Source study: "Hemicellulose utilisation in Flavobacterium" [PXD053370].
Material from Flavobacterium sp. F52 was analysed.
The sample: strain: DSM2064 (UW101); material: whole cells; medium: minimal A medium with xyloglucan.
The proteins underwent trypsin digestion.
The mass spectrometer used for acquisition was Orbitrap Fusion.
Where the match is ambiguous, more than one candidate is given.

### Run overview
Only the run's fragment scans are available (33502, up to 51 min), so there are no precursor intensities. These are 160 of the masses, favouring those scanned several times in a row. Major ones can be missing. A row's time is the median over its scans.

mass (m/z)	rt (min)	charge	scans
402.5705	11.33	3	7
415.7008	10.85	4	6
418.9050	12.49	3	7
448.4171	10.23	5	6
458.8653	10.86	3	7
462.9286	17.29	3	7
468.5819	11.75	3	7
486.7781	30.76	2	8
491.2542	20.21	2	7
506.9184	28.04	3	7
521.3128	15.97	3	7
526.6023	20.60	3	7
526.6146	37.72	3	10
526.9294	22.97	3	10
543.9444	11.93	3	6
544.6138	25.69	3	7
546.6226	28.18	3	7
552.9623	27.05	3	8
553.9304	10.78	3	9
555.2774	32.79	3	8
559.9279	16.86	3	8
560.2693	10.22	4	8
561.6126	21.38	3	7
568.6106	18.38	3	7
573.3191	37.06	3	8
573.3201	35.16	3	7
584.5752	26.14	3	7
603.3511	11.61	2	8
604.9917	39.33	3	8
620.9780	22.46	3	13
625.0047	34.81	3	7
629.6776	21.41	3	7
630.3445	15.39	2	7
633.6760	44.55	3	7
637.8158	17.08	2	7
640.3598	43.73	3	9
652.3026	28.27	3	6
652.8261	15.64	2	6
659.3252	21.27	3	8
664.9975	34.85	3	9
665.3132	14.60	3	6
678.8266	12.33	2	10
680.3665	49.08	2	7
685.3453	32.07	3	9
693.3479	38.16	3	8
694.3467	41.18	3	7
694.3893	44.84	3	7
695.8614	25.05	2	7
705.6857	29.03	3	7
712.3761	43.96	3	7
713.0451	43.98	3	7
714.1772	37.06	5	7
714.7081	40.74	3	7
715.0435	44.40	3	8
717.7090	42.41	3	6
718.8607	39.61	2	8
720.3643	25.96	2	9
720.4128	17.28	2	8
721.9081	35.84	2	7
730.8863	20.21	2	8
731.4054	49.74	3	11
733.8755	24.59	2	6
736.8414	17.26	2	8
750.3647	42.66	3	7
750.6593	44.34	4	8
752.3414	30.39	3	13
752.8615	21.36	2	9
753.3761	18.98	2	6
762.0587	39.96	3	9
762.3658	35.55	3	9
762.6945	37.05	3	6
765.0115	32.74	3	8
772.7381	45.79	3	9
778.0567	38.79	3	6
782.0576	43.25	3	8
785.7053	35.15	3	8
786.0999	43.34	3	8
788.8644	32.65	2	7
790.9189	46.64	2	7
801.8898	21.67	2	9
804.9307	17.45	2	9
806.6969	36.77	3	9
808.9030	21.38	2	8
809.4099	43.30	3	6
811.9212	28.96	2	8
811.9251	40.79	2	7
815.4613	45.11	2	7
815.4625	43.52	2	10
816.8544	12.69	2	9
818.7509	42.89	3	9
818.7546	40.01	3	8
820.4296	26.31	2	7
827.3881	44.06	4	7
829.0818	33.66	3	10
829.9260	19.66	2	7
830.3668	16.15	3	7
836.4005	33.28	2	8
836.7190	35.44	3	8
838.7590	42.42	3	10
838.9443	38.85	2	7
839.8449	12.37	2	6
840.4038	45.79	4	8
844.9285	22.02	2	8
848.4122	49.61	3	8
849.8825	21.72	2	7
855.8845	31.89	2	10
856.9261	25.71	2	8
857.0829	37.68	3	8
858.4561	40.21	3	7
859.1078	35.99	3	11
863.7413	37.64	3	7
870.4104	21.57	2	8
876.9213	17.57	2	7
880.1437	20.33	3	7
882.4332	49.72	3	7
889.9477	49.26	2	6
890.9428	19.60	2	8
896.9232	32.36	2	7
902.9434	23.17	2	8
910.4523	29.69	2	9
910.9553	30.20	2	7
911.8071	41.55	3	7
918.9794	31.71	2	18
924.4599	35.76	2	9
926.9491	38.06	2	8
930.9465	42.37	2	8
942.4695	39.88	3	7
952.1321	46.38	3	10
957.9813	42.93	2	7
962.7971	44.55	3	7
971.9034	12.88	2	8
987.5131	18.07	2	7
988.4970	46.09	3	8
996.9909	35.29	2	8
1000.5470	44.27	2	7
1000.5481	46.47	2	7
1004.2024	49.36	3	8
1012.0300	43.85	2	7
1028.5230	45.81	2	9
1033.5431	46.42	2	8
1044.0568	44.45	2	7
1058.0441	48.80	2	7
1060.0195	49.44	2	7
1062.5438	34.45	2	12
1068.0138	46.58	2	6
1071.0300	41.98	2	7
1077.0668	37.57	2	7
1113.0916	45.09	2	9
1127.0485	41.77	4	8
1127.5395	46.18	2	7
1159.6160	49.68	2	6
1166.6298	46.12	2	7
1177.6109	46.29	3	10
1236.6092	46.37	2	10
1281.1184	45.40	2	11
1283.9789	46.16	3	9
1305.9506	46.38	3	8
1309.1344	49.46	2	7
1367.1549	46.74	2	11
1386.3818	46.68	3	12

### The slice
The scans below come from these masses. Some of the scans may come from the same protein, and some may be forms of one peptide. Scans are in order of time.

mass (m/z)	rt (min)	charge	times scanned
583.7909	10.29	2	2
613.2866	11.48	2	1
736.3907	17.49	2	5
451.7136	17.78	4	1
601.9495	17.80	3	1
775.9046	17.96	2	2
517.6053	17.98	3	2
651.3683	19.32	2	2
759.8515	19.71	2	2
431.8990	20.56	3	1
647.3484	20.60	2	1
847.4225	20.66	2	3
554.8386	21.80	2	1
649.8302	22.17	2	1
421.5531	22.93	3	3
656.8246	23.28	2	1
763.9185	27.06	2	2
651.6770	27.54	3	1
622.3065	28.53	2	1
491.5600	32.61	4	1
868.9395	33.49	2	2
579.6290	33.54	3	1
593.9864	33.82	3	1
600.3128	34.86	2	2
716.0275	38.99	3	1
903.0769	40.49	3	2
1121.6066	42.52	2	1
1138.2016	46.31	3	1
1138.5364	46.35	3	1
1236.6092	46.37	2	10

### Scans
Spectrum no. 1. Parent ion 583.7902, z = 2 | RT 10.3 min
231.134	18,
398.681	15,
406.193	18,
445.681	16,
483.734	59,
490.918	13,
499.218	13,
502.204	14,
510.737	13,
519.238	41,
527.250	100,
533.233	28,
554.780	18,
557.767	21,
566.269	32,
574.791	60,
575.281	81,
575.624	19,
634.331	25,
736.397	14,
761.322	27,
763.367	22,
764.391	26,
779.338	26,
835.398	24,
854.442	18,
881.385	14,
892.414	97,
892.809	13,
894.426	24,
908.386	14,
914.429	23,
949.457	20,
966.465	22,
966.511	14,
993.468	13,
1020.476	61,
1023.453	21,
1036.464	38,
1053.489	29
Top candidate: LSNYREEQK (confidence 99%)
Fragment ions:
* 966.465 = y7
* 483.734 = y7(2+)
* 1053.489 = y8
* 527.250 = y8(2+)
* 634.331 = b5
* 763.367 = b6
* 892.414 = b7
* 1020.476 = b8
* 510.737 = b8(2+)
* 835.398 = y6-NH3
* 1036.464 = y8-NH3
* 574.791 = precursor-H2O(2+)
* 575.281 = precursor-NH3(2+)

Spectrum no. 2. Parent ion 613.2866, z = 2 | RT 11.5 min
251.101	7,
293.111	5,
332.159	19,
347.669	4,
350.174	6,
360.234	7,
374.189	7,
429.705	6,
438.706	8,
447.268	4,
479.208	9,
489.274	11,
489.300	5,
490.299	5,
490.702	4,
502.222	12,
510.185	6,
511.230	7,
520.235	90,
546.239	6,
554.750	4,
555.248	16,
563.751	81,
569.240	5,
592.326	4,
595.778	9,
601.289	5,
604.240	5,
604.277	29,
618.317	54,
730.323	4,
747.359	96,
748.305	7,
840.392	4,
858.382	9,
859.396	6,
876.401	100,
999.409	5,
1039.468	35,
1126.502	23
Top candidate: VSYEEEEGRK (confidence 99%)
Fragment ions:
* 360.234 = y3
* 489.274 = y4
* 618.317 = y5
* 747.359 = y6
* 374.189 = y6(2+)
* 876.401 = y7
* 438.706 = y7(2+)
* 1039.468 = y8
* 520.235 = y8(2+)
* 1126.502 = y9
* 563.751 = y9(2+)
* 350.174 = b3
* 479.208 = b4
* 601.289 = y5-NH3
* 730.323 = y6-NH3
* 858.382 = y7-H2O
* 429.705 = y7-H2O(2+)
* 511.230 = y8-H2O(2+)
* 554.750 = y9-H2O(2+)
* 555.248 = y9-NH3(2+)
* 332.159 = b3-H2O
* 604.277 = precursor-H2O(2+)
* 251.101 = internal SY
* 293.111 = internal YE

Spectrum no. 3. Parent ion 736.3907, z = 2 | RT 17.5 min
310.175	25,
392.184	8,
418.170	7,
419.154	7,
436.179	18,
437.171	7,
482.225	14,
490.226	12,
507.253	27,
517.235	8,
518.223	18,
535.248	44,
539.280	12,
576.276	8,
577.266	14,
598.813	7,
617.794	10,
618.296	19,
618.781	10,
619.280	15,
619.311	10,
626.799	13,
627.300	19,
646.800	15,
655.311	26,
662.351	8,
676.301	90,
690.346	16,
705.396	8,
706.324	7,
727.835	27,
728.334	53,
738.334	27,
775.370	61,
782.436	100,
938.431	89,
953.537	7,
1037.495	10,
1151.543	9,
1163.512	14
Top candidate: YIDQGIPPTDKPK (confidence 90%)
Fragment ions:
* 782.436 = y7
* 392.184 = b3
* 577.266 = b5
* 690.346 = b6
* 662.351 = a6
Further peaks fit a co-eluting peptide: YGTNVYVGHGDYK (2+, m/z 736.84): y2 310.175, b4 436.179, y4 482.225, b5 535.248, y5 619.280, y6 676.301, y7 775.370, y8 938.431, y10 1151.543, b11 1163.512

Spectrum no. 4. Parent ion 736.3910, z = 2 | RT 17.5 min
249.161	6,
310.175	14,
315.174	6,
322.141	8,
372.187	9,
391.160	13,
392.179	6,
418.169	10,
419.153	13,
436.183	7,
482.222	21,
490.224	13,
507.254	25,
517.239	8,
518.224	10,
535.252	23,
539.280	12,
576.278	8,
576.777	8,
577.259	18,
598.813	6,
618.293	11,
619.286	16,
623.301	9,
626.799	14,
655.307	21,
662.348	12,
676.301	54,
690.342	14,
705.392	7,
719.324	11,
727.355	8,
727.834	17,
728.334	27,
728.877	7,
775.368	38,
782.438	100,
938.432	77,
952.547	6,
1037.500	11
Same precursor as scan 3 and at about the same time. The peaks in common include that scan's b3, b5, b6 and y7.
Top candidate: YIDQGIPPTDKPK (confidence 90%)
Fragment ions:
* 782.438 = y7
* 952.547 = y9
* 392.179 = b3
* 577.259 = b5
* 690.342 = b6
* 249.161 = a2
* 662.348 = a6
* 539.280 = internal PPTDK
Further peaks fit a co-eluting peptide: YGTNVYVGHGDYK (2+, m/z 736.84): y2 310.175, b3 322.141, b4 436.183, y4 482.222, b5 535.252, y6 676.301, y7 775.368, y8 938.432, y9 1037.500

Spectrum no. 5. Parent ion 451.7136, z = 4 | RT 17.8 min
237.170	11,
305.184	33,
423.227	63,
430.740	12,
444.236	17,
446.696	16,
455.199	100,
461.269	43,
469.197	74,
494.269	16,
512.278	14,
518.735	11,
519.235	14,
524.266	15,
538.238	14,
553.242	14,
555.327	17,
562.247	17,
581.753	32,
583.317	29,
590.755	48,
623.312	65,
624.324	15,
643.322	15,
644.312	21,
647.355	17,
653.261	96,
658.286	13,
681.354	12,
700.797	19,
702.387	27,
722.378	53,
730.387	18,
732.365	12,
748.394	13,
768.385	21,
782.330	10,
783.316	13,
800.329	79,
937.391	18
Top candidate: ERHDDFHVSGYGVSAK (confidence 99%)
Fragment ions:
* 305.184 = y3
* 461.269 = y5
* 624.324 = y6
* 681.354 = y7
* 768.385 = y8
* 538.238 = b4
* 653.261 = b5
* 800.329 = b6
* 937.391 = b7
* 469.197 = b7(2+)
* 518.735 = b8(2+)
* 562.247 = b9(2+)
* 590.755 = b10(2+)
* 700.797 = b12(2+)
* 553.242 = b15(3+)
* 782.330 = b6-H2O
* 783.316 = b6-NH3
* 581.753 = b10-H2O(2+)
* 519.235 = b8(2+) iso1

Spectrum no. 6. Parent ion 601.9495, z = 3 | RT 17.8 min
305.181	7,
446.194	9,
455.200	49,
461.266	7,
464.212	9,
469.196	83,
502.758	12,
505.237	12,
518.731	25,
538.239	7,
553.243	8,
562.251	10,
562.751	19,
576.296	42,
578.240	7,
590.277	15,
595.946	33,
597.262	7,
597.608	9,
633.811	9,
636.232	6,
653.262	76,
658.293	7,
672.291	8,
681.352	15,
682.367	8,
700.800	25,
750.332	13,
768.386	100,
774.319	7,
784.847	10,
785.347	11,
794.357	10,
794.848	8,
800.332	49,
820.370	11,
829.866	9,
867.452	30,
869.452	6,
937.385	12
The same neutral mass as scan 5, at another charge and at about the same time. Recurring here: that scan's b7(2+), b8(2+), b9(2+), b12(2+), y3, y5, y7 and y8.
Top candidate: ERHDDFHVSGYGVSAK (confidence 99%)
Fragment ions:
* 305.181 = y3
* 461.266 = y5
* 681.352 = y7
* 768.386 = y8
* 867.452 = y9
* 502.758 = y10(2+)
* 576.296 = y11(2+)
* 633.811 = y12(2+)
* 538.239 = b4
* 653.262 = b5
* 800.332 = b6
* 937.385 = b7
* 469.196 = b7(2+)
* 518.731 = b8(2+)
* 562.251 = b9(2+)
* 672.291 = b11(2+)
* 700.800 = b12(2+)
* 750.332 = b13(2+)
* 636.232 = b5-NH3
* 553.243 = b9-H2O(2+)
* 784.847 = b14-H2O(2+)
* 785.347 = b14-NH3(2+)
* 820.370 = b15-H2O(2+)
* 595.946 = precursor-H2O(3+)

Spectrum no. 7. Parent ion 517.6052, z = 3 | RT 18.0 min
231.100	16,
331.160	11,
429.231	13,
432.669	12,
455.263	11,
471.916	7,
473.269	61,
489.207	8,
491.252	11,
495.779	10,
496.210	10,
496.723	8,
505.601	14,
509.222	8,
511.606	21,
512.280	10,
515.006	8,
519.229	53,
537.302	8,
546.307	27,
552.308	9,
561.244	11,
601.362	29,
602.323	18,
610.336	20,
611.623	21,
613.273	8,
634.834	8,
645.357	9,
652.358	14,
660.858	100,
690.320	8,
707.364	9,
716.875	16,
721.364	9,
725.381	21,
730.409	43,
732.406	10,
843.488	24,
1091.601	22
Top candidate: TETQTFLEKPTQK (confidence 99%)
Fragment ions:
* 473.269 = y4
* 601.362 = y5
* 730.409 = y6
* 843.488 = y7
* 495.779 = y8(2+)
* 1091.601 = y9
* 546.307 = y9(2+)
* 610.336 = y10(2+)
* 660.858 = y11(2+)
* 725.381 = y12(2+)
* 231.100 = b2
* 561.244 = b5
* 455.263 = y4-H2O
* 537.302 = y9-H2O(2+)
* 716.875 = y12-NH3(2+)
* 511.606 = precursor-H2O(3+)
* 331.160 = internal TQT

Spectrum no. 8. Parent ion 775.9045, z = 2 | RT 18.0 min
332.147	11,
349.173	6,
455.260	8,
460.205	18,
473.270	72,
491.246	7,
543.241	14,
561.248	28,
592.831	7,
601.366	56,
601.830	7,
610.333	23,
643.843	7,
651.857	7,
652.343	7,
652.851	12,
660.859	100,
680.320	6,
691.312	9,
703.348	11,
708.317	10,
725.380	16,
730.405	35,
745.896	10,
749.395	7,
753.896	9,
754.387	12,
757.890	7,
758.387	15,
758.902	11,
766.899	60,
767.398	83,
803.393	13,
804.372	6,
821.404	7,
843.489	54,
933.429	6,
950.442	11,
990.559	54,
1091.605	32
The same neutral mass as scan 7, at another charge and at about the same time. Shared peaks include that scan's y4, y5, y6, y7, y9, y10(2+), y11(2+) and y12(2+).
Top candidate: TETQTFLEKPTQK (confidence 99%)
Fragment ions:
* 473.270 = y4
* 601.366 = y5
* 730.405 = y6
* 843.489 = y7
* 990.559 = y8
* 1091.605 = y9
* 610.333 = y10(2+)
* 660.859 = y11(2+)
* 725.380 = y12(2+)
* 332.147 = b3
* 460.205 = b4
* 561.248 = b5
* 708.317 = b6
* 821.404 = b7
* 950.442 = b8
* 455.260 = y4-H2O
* 651.857 = y11-H2O(2+)
* 652.343 = y11-NH3(2+)
* 543.241 = b5-H2O
* 803.393 = b7-H2O
* 804.372 = b7-NH3
* 680.320 = a6
* 766.899 = precursor-H2O(2+)
* 767.398 = precursor-NH3(2+)
* 491.246 = internal TFLE

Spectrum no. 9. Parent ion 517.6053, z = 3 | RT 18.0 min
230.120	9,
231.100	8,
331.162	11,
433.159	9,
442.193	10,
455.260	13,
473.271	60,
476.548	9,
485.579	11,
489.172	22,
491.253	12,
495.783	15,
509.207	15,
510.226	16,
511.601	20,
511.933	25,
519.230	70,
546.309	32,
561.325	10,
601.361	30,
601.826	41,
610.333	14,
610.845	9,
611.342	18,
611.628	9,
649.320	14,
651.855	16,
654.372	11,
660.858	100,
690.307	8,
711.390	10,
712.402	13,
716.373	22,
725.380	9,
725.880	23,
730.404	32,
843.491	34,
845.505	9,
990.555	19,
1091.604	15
Same precursor as scan 7 and at about the same time. The peaks in common include that scan's y6, y7, y8(2+), y9, y9(2+), y10(2+), y11(2+) and y12(2+).
Top candidate: TETQTFLEKPTQK (confidence 99%)
Fragment ions:
* 473.271 = y4
* 601.361 = y5
* 730.404 = y6
* 843.491 = y7
* 990.555 = y8
* 495.783 = y8(2+)
* 1091.604 = y9
* 546.309 = y9(2+)
* 610.333 = y10(2+)
* 660.858 = y11(2+)
* 725.380 = y12(2+)
* 231.100 = b2
* 455.260 = y4-H2O
* 712.402 = y6-H2O
* 601.826 = y10-NH3(2+)
* 651.855 = y11-H2O(2+)
* 716.373 = y12-H2O(2+)
* 442.193 = b4-H2O
* 690.307 = b6-H2O
* 511.601 = precursor-H2O(3+)
* 511.933 = precursor-NH3(3+)
* 331.162 = internal TQT

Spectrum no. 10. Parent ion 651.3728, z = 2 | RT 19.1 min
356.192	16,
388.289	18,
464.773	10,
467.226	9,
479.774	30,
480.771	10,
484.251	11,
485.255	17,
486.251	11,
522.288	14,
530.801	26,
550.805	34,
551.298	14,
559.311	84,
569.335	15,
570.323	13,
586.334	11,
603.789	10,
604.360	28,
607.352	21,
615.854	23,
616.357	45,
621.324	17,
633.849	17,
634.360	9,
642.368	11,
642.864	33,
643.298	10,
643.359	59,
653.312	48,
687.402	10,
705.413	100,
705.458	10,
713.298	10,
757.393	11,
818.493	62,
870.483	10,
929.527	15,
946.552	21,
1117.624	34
Top candidate: ALGNQLTTDKLK (confidence 85%) / ALGNQLTTDKIK (confidence 15%)
Fragment ions for the first candidate:
* 388.289 = y3
* 604.360 = y5
* 705.413 = y6
* 818.493 = y7
* 946.552 = y8
* 530.801 = y9(2+)
* 1117.624 = y10
* 559.311 = y10(2+)
* 615.854 = y11(2+)
* 356.192 = b4
* 484.251 = b5
* 687.402 = y6-H2O
* 929.527 = y8-NH3
* 464.773 = y8-H2O(2+)
* 522.288 = y9-NH3(2+)
* 550.805 = y10-NH3(2+)
* 467.226 = b5-NH3
* 642.368 = precursor-H2O(2+)
* 642.864 = precursor-NH3(2+)

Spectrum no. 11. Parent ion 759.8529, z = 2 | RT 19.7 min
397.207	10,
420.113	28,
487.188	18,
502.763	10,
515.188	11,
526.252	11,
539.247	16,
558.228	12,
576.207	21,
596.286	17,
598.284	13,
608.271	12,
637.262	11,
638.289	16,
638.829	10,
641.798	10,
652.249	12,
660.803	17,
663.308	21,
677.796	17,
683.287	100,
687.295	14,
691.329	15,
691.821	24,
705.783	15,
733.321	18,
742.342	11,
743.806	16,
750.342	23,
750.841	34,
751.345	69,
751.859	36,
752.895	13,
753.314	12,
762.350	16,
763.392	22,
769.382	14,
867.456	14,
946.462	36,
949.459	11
Against scan 5, this peptide measures about 285.13 Da lighter. Moved by the same mass, divided by the ion's charge: scan 5's b6 to 515.188 (b4 here), b7 to 652.249 (b5 here), b12(2+) to 558.228 (b10(2+) here).
Top candidate: HDDFHVSGYGVSAK (confidence 90%)
Fragment ions:
* 867.456 = y9
* 502.763 = y10(2+)
* 691.329 = y13(2+)
* 515.188 = b4
* 652.249 = b5
* 558.228 = b10(2+)
* 677.796 = b13-H2O(2+)
* 750.841 = precursor-H2O(2+)
* 751.345 = precursor-NH3(2+)

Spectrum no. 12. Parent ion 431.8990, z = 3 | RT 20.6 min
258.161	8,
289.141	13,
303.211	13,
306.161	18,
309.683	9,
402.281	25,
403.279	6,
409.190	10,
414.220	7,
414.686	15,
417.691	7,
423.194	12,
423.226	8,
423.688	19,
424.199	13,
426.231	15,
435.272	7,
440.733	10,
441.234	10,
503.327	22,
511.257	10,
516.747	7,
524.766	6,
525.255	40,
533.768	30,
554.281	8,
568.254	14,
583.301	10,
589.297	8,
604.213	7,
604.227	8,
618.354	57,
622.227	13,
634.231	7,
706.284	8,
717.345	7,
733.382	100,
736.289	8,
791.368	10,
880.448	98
Top candidate: KVWFDDTVKR (confidence 90%)
Fragment ions:
* 303.211 = y2
* 402.281 = y3
* 503.327 = y4
* 618.354 = y5
* 309.683 = y5(2+)
* 733.382 = y6
* 880.448 = y7
* 440.733 = y7(2+)
* 533.768 = y8(2+)
* 583.301 = y9(2+)
* 791.368 = b6
* 524.766 = y8-H2O(2+)
* 525.255 = y8-NH3(2+)
* 426.231 = precursor-NH3(3+)
* 441.234 = y7(2+) iso1

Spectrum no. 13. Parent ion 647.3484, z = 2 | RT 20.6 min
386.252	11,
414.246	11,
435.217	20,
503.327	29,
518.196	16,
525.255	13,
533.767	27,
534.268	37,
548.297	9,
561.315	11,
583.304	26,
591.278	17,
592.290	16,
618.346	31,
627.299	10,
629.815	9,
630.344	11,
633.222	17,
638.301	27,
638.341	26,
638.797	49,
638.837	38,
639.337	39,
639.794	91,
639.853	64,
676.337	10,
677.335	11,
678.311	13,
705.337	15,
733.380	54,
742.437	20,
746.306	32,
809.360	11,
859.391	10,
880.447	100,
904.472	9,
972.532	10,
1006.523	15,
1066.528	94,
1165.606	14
Same neutral mass as scan 12, at another charge and at about the same time. Recurring here: scan 12's y4, y5, y6, y7, y8(2+) and y9(2+).
Top candidate: KVWFDDTVKR (confidence 99%)
Fragment ions:
* 503.327 = y4
* 618.346 = y5
* 733.380 = y6
* 880.447 = y7
* 1066.528 = y8
* 533.767 = y8(2+)
* 1165.606 = y9
* 583.304 = y9(2+)
* 414.246 = b3
* 561.315 = b4
* 676.337 = b5
* 525.255 = y8-NH3(2+)
* 386.252 = a3
* 638.341 = precursor-H2O(2+)
* 638.837 = precursor-NH3(2+)
* 639.337 = precursor-NH3(2+) iso1

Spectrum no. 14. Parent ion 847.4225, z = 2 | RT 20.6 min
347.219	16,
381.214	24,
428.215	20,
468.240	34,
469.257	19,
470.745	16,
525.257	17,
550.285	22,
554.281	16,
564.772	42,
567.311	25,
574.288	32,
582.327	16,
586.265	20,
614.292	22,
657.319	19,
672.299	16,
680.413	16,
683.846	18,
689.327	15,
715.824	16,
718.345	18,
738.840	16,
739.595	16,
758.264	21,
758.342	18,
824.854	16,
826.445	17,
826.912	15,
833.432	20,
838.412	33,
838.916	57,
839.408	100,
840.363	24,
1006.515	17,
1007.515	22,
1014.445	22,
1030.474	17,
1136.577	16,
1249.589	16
Top candidate: KTSQENPNDIVSAYK (confidence 99%)
Fragment ions:
* 381.214 = y3
* 468.240 = y4
* 567.311 = y5
* 1006.515 = y9
* 1249.589 = y11
* 689.327 = y12(2+)
* 574.288 = b5
* 1014.445 = b9
* 657.319 = b12(2+)
* 550.285 = y5-NH3
* 428.215 = b4-NH3
* 683.846 = b13-H2O(2+)
* 838.412 = precursor-H2O(2+)
* 838.916 = precursor-NH3(2+)

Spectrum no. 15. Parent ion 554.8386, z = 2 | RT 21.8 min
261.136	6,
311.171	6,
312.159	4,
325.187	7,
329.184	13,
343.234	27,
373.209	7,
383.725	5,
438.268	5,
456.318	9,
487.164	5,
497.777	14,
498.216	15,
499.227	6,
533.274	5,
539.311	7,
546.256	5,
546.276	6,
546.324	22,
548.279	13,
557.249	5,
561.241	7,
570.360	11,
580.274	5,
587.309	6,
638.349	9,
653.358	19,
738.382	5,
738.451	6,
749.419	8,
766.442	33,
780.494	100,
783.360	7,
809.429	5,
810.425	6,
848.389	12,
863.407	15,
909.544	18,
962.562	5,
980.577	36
Top candidate: KAEPINLPVK (confidence 99%)
Fragment ions:
* 343.234 = y3
* 456.318 = y4
* 570.360 = y5
* 780.494 = y7
* 909.544 = y8
* 980.577 = y9
* 329.184 = b3
* 539.311 = b5
* 653.358 = b6
* 766.442 = b7
* 383.725 = b7(2+)
* 962.562 = b9
* 311.171 = b3-H2O
* 312.159 = b3-NH3
* 749.419 = b7-NH3
* 738.451 = a7
* 546.324 = precursor-NH3(2+)
* 325.187 = internal PIN
* 438.268 = internal PINL

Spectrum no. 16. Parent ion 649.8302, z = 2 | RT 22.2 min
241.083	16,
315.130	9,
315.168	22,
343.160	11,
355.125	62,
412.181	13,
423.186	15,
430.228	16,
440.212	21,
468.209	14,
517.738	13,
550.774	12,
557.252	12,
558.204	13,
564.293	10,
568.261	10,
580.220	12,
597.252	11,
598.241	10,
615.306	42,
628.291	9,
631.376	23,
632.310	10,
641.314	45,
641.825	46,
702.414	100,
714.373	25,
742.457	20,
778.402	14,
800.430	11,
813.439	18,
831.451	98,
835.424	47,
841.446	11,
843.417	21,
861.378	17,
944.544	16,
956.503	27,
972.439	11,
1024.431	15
Top candidate: AGDVLEVGQPEGK (confidence 90%)
Fragment ions:
* 430.228 = y4
* 615.306 = y6
* 714.373 = y7
* 843.417 = y8
* 956.503 = y9
* 343.160 = b4
* 315.168 = y3-H2O
* 641.314 = precursor-NH3(2+)
* 412.181 = internal GQPE

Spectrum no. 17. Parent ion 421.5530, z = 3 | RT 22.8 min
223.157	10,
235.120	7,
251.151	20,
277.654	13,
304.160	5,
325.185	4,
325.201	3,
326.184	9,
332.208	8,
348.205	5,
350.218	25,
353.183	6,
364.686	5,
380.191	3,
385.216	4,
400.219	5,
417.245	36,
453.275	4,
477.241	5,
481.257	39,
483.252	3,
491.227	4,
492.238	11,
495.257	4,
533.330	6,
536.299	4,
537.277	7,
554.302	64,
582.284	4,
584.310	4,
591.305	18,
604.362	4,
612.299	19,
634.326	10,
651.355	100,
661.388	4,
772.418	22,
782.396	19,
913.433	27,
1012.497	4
Top candidate: HLVMMPHIER (confidence 99%)
Fragment ions:
* 304.160 = y2
* 417.245 = y3
* 554.302 = y4
* 277.654 = y4(2+)
* 651.355 = y5
* 326.184 = y5(2+)
* 782.396 = y6
* 913.433 = y7
* 1012.497 = y8
* 251.151 = b2
* 350.218 = b3
* 481.257 = b4
* 612.299 = b5
* 400.219 = y3-NH3
* 536.299 = y4-H2O
* 537.277 = y4-NH3
* 634.326 = y5-NH3
* 332.208 = b3-H2O
* 223.157 = a2
* 235.120 = internal PH
* 380.191 = internal HIE
* 477.241 = internal PHIE

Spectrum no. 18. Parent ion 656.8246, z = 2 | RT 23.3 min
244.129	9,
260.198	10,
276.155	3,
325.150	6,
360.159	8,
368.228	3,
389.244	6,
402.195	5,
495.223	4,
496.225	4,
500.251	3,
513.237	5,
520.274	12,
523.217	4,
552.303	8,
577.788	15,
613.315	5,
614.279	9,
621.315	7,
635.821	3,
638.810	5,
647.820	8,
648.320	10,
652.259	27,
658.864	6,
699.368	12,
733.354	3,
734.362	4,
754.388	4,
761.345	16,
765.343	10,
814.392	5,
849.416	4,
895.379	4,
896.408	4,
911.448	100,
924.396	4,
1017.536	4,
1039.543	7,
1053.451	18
Top candidate: SADKPDFYEIK (confidence 99%)
Fragment ions:
* 260.198 = y2
* 389.244 = y3
* 552.303 = y4
* 699.368 = y5
* 814.392 = y6
* 911.448 = y7
* 1039.543 = y8
* 520.274 = y8(2+)
* 577.788 = y9(2+)
* 613.315 = y10(2+)
* 402.195 = b4
* 614.279 = b6
* 761.345 = b7
* 924.396 = b8
* 1053.451 = b9
* 733.354 = a7
* 896.408 = a8
* 647.820 = precursor-H2O(2+)
* 648.320 = precursor-NH3(2+)
* 244.129 = internal DK
* 523.217 = internal PDFY
* 652.259 = internal PDFYE
* 765.343 = internal PDFYEI

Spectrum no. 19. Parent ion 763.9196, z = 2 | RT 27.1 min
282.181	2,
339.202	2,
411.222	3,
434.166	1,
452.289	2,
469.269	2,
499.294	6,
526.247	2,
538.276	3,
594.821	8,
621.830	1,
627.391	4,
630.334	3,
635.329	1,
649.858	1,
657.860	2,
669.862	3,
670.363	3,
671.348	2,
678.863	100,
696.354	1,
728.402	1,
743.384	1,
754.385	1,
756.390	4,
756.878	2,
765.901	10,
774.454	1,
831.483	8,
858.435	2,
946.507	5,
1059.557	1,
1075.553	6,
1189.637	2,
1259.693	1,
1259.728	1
Top candidate: AVPAIEDGFKPVQR (confidence 99%)
Fragment ions:
* 499.294 = y4
* 627.391 = y5
* 774.454 = y6
* 831.483 = y7
* 946.507 = y8
* 1075.553 = y9
* 538.276 = y9(2+)
* 594.821 = y10(2+)
* 1259.693 = y11
* 630.334 = y11(2+)
* 678.863 = y12(2+)
* 728.402 = y13(2+)
* 339.202 = b4
* 452.289 = b5
* 696.354 = b7
* 621.830 = y11-NH3(2+)
* 669.862 = y12-H2O(2+)
* 670.363 = y12-NH3(2+)
* 282.181 = internal PAI
* 411.222 = internal PAIE
* 526.247 = internal PAIED

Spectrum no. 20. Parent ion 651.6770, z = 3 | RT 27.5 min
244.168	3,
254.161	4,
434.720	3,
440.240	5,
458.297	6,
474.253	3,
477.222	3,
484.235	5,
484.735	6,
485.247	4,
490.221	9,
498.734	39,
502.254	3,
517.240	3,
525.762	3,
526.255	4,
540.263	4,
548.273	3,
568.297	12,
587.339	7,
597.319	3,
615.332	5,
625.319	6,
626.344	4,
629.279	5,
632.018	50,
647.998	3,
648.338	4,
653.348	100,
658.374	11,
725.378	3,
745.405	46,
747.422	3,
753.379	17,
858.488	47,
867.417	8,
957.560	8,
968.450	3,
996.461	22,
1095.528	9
Top candidate: RPWQGQNEVISAETLPK (confidence 99%)
Fragment ions:
* 244.168 = y2
* 458.297 = y4
* 587.339 = y5
* 658.374 = y6
* 745.405 = y7
* 858.488 = y8
* 957.560 = y9
* 254.161 = b2
* 440.240 = b3
* 568.297 = b4
* 625.319 = b5
* 753.379 = b6
* 867.417 = b7
* 996.461 = b8
* 498.734 = b8(2+)
* 1095.528 = b9
* 548.273 = b9(2+)
* 490.221 = b8-NH3(2+)
* 725.378 = a6

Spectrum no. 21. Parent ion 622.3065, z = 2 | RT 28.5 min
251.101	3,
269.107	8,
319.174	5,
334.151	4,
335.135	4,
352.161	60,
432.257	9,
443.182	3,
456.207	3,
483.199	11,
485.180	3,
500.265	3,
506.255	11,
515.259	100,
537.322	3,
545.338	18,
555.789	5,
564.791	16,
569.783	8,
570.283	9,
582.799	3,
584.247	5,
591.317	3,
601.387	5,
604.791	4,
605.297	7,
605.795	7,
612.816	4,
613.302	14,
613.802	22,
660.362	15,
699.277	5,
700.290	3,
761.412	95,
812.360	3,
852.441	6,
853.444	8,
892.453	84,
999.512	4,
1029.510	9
Top candidate: DVHMTDLISGR (confidence 99%)
Fragment ions:
* 319.174 = y3
* 432.257 = y4
* 545.338 = y5
* 660.362 = y6
* 761.412 = y7
* 892.453 = y8
* 1029.510 = y9
* 515.259 = y9(2+)
* 564.791 = y10(2+)
* 352.161 = b3
* 483.199 = b4
* 584.247 = b5
* 699.277 = b6
* 812.360 = b7
* 506.255 = y9-H2O(2+)
* 555.789 = y10-H2O(2+)
* 334.151 = b3-H2O
* 613.302 = precursor-H2O(2+)
* 613.802 = precursor-NH3(2+)
* 269.107 = internal HM
* 485.180 = internal HMTD

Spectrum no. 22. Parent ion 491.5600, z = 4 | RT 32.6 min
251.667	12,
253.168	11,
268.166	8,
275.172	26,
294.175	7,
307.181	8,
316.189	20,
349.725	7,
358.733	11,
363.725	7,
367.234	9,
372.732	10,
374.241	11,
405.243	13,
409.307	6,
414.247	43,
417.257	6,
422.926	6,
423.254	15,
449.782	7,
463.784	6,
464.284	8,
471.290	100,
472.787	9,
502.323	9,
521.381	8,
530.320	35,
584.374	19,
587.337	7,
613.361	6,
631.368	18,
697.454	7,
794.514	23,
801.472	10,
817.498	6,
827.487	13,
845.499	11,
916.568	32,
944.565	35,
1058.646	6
Top candidate: unidentified

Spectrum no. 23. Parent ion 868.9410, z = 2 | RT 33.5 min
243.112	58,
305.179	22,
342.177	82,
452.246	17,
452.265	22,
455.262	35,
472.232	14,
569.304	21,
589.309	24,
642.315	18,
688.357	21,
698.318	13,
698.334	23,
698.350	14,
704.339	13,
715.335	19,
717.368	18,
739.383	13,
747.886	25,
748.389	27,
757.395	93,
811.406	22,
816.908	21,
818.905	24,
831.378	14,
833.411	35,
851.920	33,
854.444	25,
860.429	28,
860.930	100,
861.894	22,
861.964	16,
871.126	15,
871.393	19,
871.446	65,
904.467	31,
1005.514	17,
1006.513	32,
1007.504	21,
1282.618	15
Top candidate: NQVLNYTFPAHFTGK (confidence 99%)
Fragment ions:
* 305.179 = y3
* 452.246 = y4
* 589.309 = y5
* 757.395 = y7
* 904.467 = y8
* 1005.514 = y9
* 1282.618 = y11
* 698.350 = y12(2+)
* 747.886 = y13(2+)
* 243.112 = b2
* 342.177 = b3
* 455.262 = b4
* 569.304 = b5
* 833.411 = b7
* 739.383 = y7-H2O
* 715.335 = b6-NH3
* 860.429 = precursor-NH3(2+)
* 748.389 = y13(2+) iso1

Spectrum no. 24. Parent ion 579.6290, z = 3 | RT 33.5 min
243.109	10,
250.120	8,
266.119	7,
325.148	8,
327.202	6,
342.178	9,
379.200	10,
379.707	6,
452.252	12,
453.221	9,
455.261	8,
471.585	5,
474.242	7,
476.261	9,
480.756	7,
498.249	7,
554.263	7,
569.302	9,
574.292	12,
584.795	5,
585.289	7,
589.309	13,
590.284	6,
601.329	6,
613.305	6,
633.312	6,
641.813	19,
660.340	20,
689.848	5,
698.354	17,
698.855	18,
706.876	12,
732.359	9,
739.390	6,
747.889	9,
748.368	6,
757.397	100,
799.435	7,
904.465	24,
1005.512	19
The same neutral mass as scan 23, in a different charge state and at about the same time. Shared peaks include that scan's b5, y4, y5, y7, y8, y9, y12(2+) and y13(2+).
Top candidate: NQVLNYTFPAHFTGK (confidence 99%)
Fragment ions:
* 452.252 = y4
* 589.309 = y5
* 660.340 = y6
* 757.397 = y7
* 379.200 = y7(2+)
* 904.465 = y8
* 1005.512 = y9
* 584.795 = y10(2+)
* 641.813 = y11(2+)
* 698.354 = y12(2+)
* 747.889 = y13(2+)
* 243.109 = b2
* 342.178 = b3
* 455.261 = b4
* 569.302 = b5
* 732.359 = b6
* 739.390 = y7-H2O
* 689.848 = y12-NH3(2+)
* 325.148 = b3-NH3
* 327.202 = internal VLN
* 453.221 = internal FPAH
* 698.855 = y12(2+) iso1

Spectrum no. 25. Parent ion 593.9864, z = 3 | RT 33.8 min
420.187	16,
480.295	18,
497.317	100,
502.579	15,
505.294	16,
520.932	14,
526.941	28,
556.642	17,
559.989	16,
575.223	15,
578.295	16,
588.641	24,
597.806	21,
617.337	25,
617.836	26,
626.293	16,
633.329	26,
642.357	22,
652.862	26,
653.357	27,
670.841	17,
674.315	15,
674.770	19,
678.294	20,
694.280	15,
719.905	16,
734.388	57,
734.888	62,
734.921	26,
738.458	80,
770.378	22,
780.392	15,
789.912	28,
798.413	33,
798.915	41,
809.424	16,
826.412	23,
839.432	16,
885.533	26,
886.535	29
Top candidate: ALQYAGQYFGAIPRPK (confidence 90%)
Fragment ions:
* 497.317 = y4
* 738.458 = y7
* 885.533 = y8
* 617.337 = y11(2+)
* 652.862 = y12(2+)
* 734.388 = y13(2+)
* 798.413 = y14(2+)
* 480.295 = y4-NH3
* 789.912 = y14-NH3(2+)
* 420.187 = internal QYAG
* 617.836 = y11(2+) iso1
* 734.888 = y13(2+) iso1
* 798.915 = y14(2+) iso1

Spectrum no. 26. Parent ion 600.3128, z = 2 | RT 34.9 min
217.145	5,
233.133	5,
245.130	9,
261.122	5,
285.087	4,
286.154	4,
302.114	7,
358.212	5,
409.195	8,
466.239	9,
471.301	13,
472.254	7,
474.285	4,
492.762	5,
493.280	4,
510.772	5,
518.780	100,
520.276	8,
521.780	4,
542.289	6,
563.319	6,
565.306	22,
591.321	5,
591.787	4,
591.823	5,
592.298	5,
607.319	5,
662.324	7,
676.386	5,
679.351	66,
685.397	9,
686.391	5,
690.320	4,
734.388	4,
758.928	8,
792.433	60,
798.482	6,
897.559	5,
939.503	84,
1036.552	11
Top candidate: YPFLNVYQR (confidence 99%)
Fragment ions:
* 466.239 = y3
* 565.306 = y4
* 679.351 = y5
* 792.433 = y6
* 939.503 = y7
* 1036.552 = y8
* 518.780 = y8(2+)
* 261.122 = b2
* 734.388 = b6
* 286.154 = y2-NH3
* 662.324 = y5-NH3
* 358.212 = internal PFL
* 472.254 = internal PFLN

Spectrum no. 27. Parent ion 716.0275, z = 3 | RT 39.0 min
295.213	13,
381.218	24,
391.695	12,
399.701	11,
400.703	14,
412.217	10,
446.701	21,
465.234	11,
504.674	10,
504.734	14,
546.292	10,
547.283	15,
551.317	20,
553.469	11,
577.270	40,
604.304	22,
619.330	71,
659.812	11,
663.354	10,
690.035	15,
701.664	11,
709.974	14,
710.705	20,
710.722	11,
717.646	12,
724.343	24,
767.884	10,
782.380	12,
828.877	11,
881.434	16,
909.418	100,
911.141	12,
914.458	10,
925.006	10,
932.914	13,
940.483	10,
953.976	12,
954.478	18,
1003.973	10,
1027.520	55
Top candidate: ERYQFGQPISNFQGISFK (confidence 90%)
Fragment ions:
* 381.218 = y3
* 551.317 = y5
* 940.483 = y8
* 1027.520 = y9
* 619.330 = y11(2+)
* 577.270 = b4
* 724.343 = b5
* 909.418 = b7
* 446.701 = b7-NH3(2+)
* 412.217 = internal PISN

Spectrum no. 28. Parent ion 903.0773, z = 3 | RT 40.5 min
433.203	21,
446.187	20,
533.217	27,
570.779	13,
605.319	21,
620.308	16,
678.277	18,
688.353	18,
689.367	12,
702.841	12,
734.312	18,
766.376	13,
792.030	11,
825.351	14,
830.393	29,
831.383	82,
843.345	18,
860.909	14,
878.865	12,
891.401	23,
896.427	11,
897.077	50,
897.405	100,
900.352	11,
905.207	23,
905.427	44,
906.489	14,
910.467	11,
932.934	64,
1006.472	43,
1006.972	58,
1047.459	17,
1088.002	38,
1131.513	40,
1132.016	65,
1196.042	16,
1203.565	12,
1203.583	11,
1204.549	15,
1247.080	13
Top candidate: TDTQSYFGSGSDHDEKYWMALLR (confidence 90%)
Fragment ions:
* 605.319 = y9(2+)
* 860.909 = y14(2+)
* 932.934 = y16(2+)
* 1006.472 = y17(2+)
* 1088.002 = y18(2+)
* 1131.513 = y19(2+)
* 446.187 = b4
* 533.217 = b5
* 843.345 = b7
* 678.277 = b6-H2O
* 825.351 = b7-H2O
* 897.077 = precursor-H2O(3+)
* 897.405 = precursor-NH3(3+)
* 1006.972 = y17(2+) iso1
* 1132.016 = y19(2+) iso1

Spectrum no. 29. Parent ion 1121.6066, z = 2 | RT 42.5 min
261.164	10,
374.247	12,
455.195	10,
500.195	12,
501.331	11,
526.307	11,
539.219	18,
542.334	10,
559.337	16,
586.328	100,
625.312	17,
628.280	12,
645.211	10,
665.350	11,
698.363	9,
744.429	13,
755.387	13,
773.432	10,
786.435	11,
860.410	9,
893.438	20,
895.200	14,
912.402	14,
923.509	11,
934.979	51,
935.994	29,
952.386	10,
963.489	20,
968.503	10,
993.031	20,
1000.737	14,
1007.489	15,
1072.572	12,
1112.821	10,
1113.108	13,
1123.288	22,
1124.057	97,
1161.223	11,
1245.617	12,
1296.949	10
Top candidate: not identified

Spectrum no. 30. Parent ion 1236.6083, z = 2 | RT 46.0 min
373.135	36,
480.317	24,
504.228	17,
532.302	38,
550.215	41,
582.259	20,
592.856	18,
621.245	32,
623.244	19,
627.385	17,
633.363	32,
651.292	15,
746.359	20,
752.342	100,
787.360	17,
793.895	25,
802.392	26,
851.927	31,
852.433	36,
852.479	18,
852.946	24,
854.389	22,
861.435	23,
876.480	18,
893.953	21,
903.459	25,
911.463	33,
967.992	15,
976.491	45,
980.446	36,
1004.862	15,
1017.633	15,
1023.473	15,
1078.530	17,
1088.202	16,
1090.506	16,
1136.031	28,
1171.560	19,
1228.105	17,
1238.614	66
Top candidate: FVITATGGQTDQISTTVTFDADAI (confidence 60%)
Fragment ions:
* 504.228 = y5
* 651.292 = y6
* 752.342 = y7
* 532.302 = b5
* 633.363 = b6
* 976.491 = b10
* 1228.105 = precursor-NH3(2+)
* 373.135 = internal DADA

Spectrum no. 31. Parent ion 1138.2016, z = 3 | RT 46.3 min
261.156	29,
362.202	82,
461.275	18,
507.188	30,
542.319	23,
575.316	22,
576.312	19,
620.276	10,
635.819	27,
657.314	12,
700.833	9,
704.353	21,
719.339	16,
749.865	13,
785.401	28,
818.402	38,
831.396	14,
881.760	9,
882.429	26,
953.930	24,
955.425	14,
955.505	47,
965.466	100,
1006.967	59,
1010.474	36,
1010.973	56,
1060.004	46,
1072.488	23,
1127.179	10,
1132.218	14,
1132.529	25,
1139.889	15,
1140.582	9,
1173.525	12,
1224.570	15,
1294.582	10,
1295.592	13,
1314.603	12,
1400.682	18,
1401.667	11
Top candidate: VSLLEDQGINAEMPYMDLVDDVFNENVTNK (confidence 90%)
Fragment ions:
* 261.156 = y2
* 362.202 = y3
* 461.275 = y4
* 575.316 = y5
* 704.353 = y6
* 818.402 = y7
* 965.466 = y8
* 1294.582 = y11
* 1006.967 = y17(2+)
* 1072.488 = y18(2+)
* 1314.603 = y23(2+)
* 542.319 = b5
* 785.401 = b7
* 955.505 = b9
* 1140.582 = b11
* 1400.682 = b13
* 1132.218 = precursor-H2O(3+)
* 1132.529 = precursor-NH3(3+)
* 507.188 = internal PYMD
* 620.276 = internal PYMDL
* 719.339 = internal PYMDLV
* 1295.592 = y11 iso1

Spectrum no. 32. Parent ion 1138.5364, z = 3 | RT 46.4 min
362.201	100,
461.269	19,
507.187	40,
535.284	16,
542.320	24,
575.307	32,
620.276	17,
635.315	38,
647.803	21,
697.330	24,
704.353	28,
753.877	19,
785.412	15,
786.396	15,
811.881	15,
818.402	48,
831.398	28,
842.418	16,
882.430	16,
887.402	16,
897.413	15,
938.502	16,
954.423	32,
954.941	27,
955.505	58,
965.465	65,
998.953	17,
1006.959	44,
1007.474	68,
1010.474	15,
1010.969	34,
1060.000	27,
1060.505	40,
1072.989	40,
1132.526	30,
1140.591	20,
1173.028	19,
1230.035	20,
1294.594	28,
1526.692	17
Top candidate: VSLLEDQGINAEMPYMDLVDDVFNENVTNK as its M+1 isotope (confidence 98%)
Fragment ions:
* 362.201 = y3
* 461.269 = y4
* 575.307 = y5
* 704.353 = y6
* 818.402 = y7
* 965.465 = y8
* 1294.594 = y11
* 647.803 = y11(2+)
* 697.330 = y12(2+)
* 753.877 = y13(2+)
* 1006.959 = y17(2+)
* 542.320 = b5
* 785.412 = b7
* 842.418 = b8
* 955.505 = b9
* 1140.591 = b11
* 1132.526 = precursor-NH3(3+)
* 507.187 = internal PYMD
* 620.276 = internal PYMDL

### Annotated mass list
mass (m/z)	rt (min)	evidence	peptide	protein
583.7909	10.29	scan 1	LSNYREEQK	-
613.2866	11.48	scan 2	VSYEEEEGRK	cspV
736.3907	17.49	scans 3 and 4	YIDQGIPPTDKPK	-
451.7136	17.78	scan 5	ERHDDFHVSGYGVSAK	Putative outermembrane protein (A0A444VSC7)
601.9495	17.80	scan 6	ERHDDFHVSGYGVSAK	Putative outermembrane protein (A0A444VSC7)
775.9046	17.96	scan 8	TETQTFLEKPTQK	-
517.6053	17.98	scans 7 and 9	TETQTFLEKPTQK	-
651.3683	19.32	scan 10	ALGNQLTTDKLK	a variant or close relative of DNA gyrase subunit A (A0AAC9GGC4)
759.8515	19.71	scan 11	HDDFHVSGYGVSAK	Putative outermembrane protein (A0A444VSC7)
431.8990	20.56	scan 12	KVWFDDTVKR	DNA gyrase subunit A (A0AAC9GGC4)
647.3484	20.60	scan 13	KVWFDDTVKR	DNA gyrase subunit A (A0AAC9GGC4)
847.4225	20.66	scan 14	KTSQENPNDIVSAYK	purL
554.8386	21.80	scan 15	KAEPINLPVK	DNA gyrase subunit A (A0AAC9GGC4)
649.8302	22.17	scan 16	AGDVLEVGQPEGK	Ferredoxin (A0A444W2K8)
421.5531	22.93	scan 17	HLVMMPHIER	purL
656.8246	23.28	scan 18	SADKPDFYEIK	purL
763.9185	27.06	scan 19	AVPAIEDGFKPVQR	DNA gyrase subunit A (A0AAC9GGC4)
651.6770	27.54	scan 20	RPWQGQNEVISAETLPK	-
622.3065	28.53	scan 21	DVHMTDLISGR	purL
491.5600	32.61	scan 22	unknown	-
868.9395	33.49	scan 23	NQVLNYTFPAHFTGK	purL
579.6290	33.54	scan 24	NQVLNYTFPAHFTGK	purL
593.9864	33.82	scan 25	ALQYAGQYFGAIPRPK	-
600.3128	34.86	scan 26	YPFLNVYQR	-
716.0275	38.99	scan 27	ERYQFGQPISNFQGISFK	-
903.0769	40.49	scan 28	TDTQSYFGSGSDHDEKYWMALLR	-
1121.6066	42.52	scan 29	unknown	-
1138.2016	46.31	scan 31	VSLLEDQGINAEMPYMDLVDDVFNENVTNK	-
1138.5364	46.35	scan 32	VSLLEDQGINAEMPYMDLVDDVFNENVTNK as its M+1 isotope	-
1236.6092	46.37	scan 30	FVITATGGQTDQISTTVTFDADAI (uncertain)	-

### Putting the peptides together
- Scans 5, 6 and 11: 2 peptides of Putative outermembrane protein (NU08_4469, A0A444VSC7, Flavobacterium anhuiense). These scans cover residues 230-245 of its 301 residues.
- Scans 10, 12, 13, 15 and 19: 4 peptides of DNA gyrase subunit A (gyrA_2, A0AAC9GGC4, Flavobacterium anhuiense) or of its close relatives.
- Scans 14, 17, 18, 21, 23 and 24: 5 peptides of Phosphoribosylformylglycinamidine synthase (purL, A0A444W5F8, Flavobacterium anhuiense). These scans cover residues 194-208, 226-236, 946-960, 1000-1010 and 1173-1182 of its 1217 residues.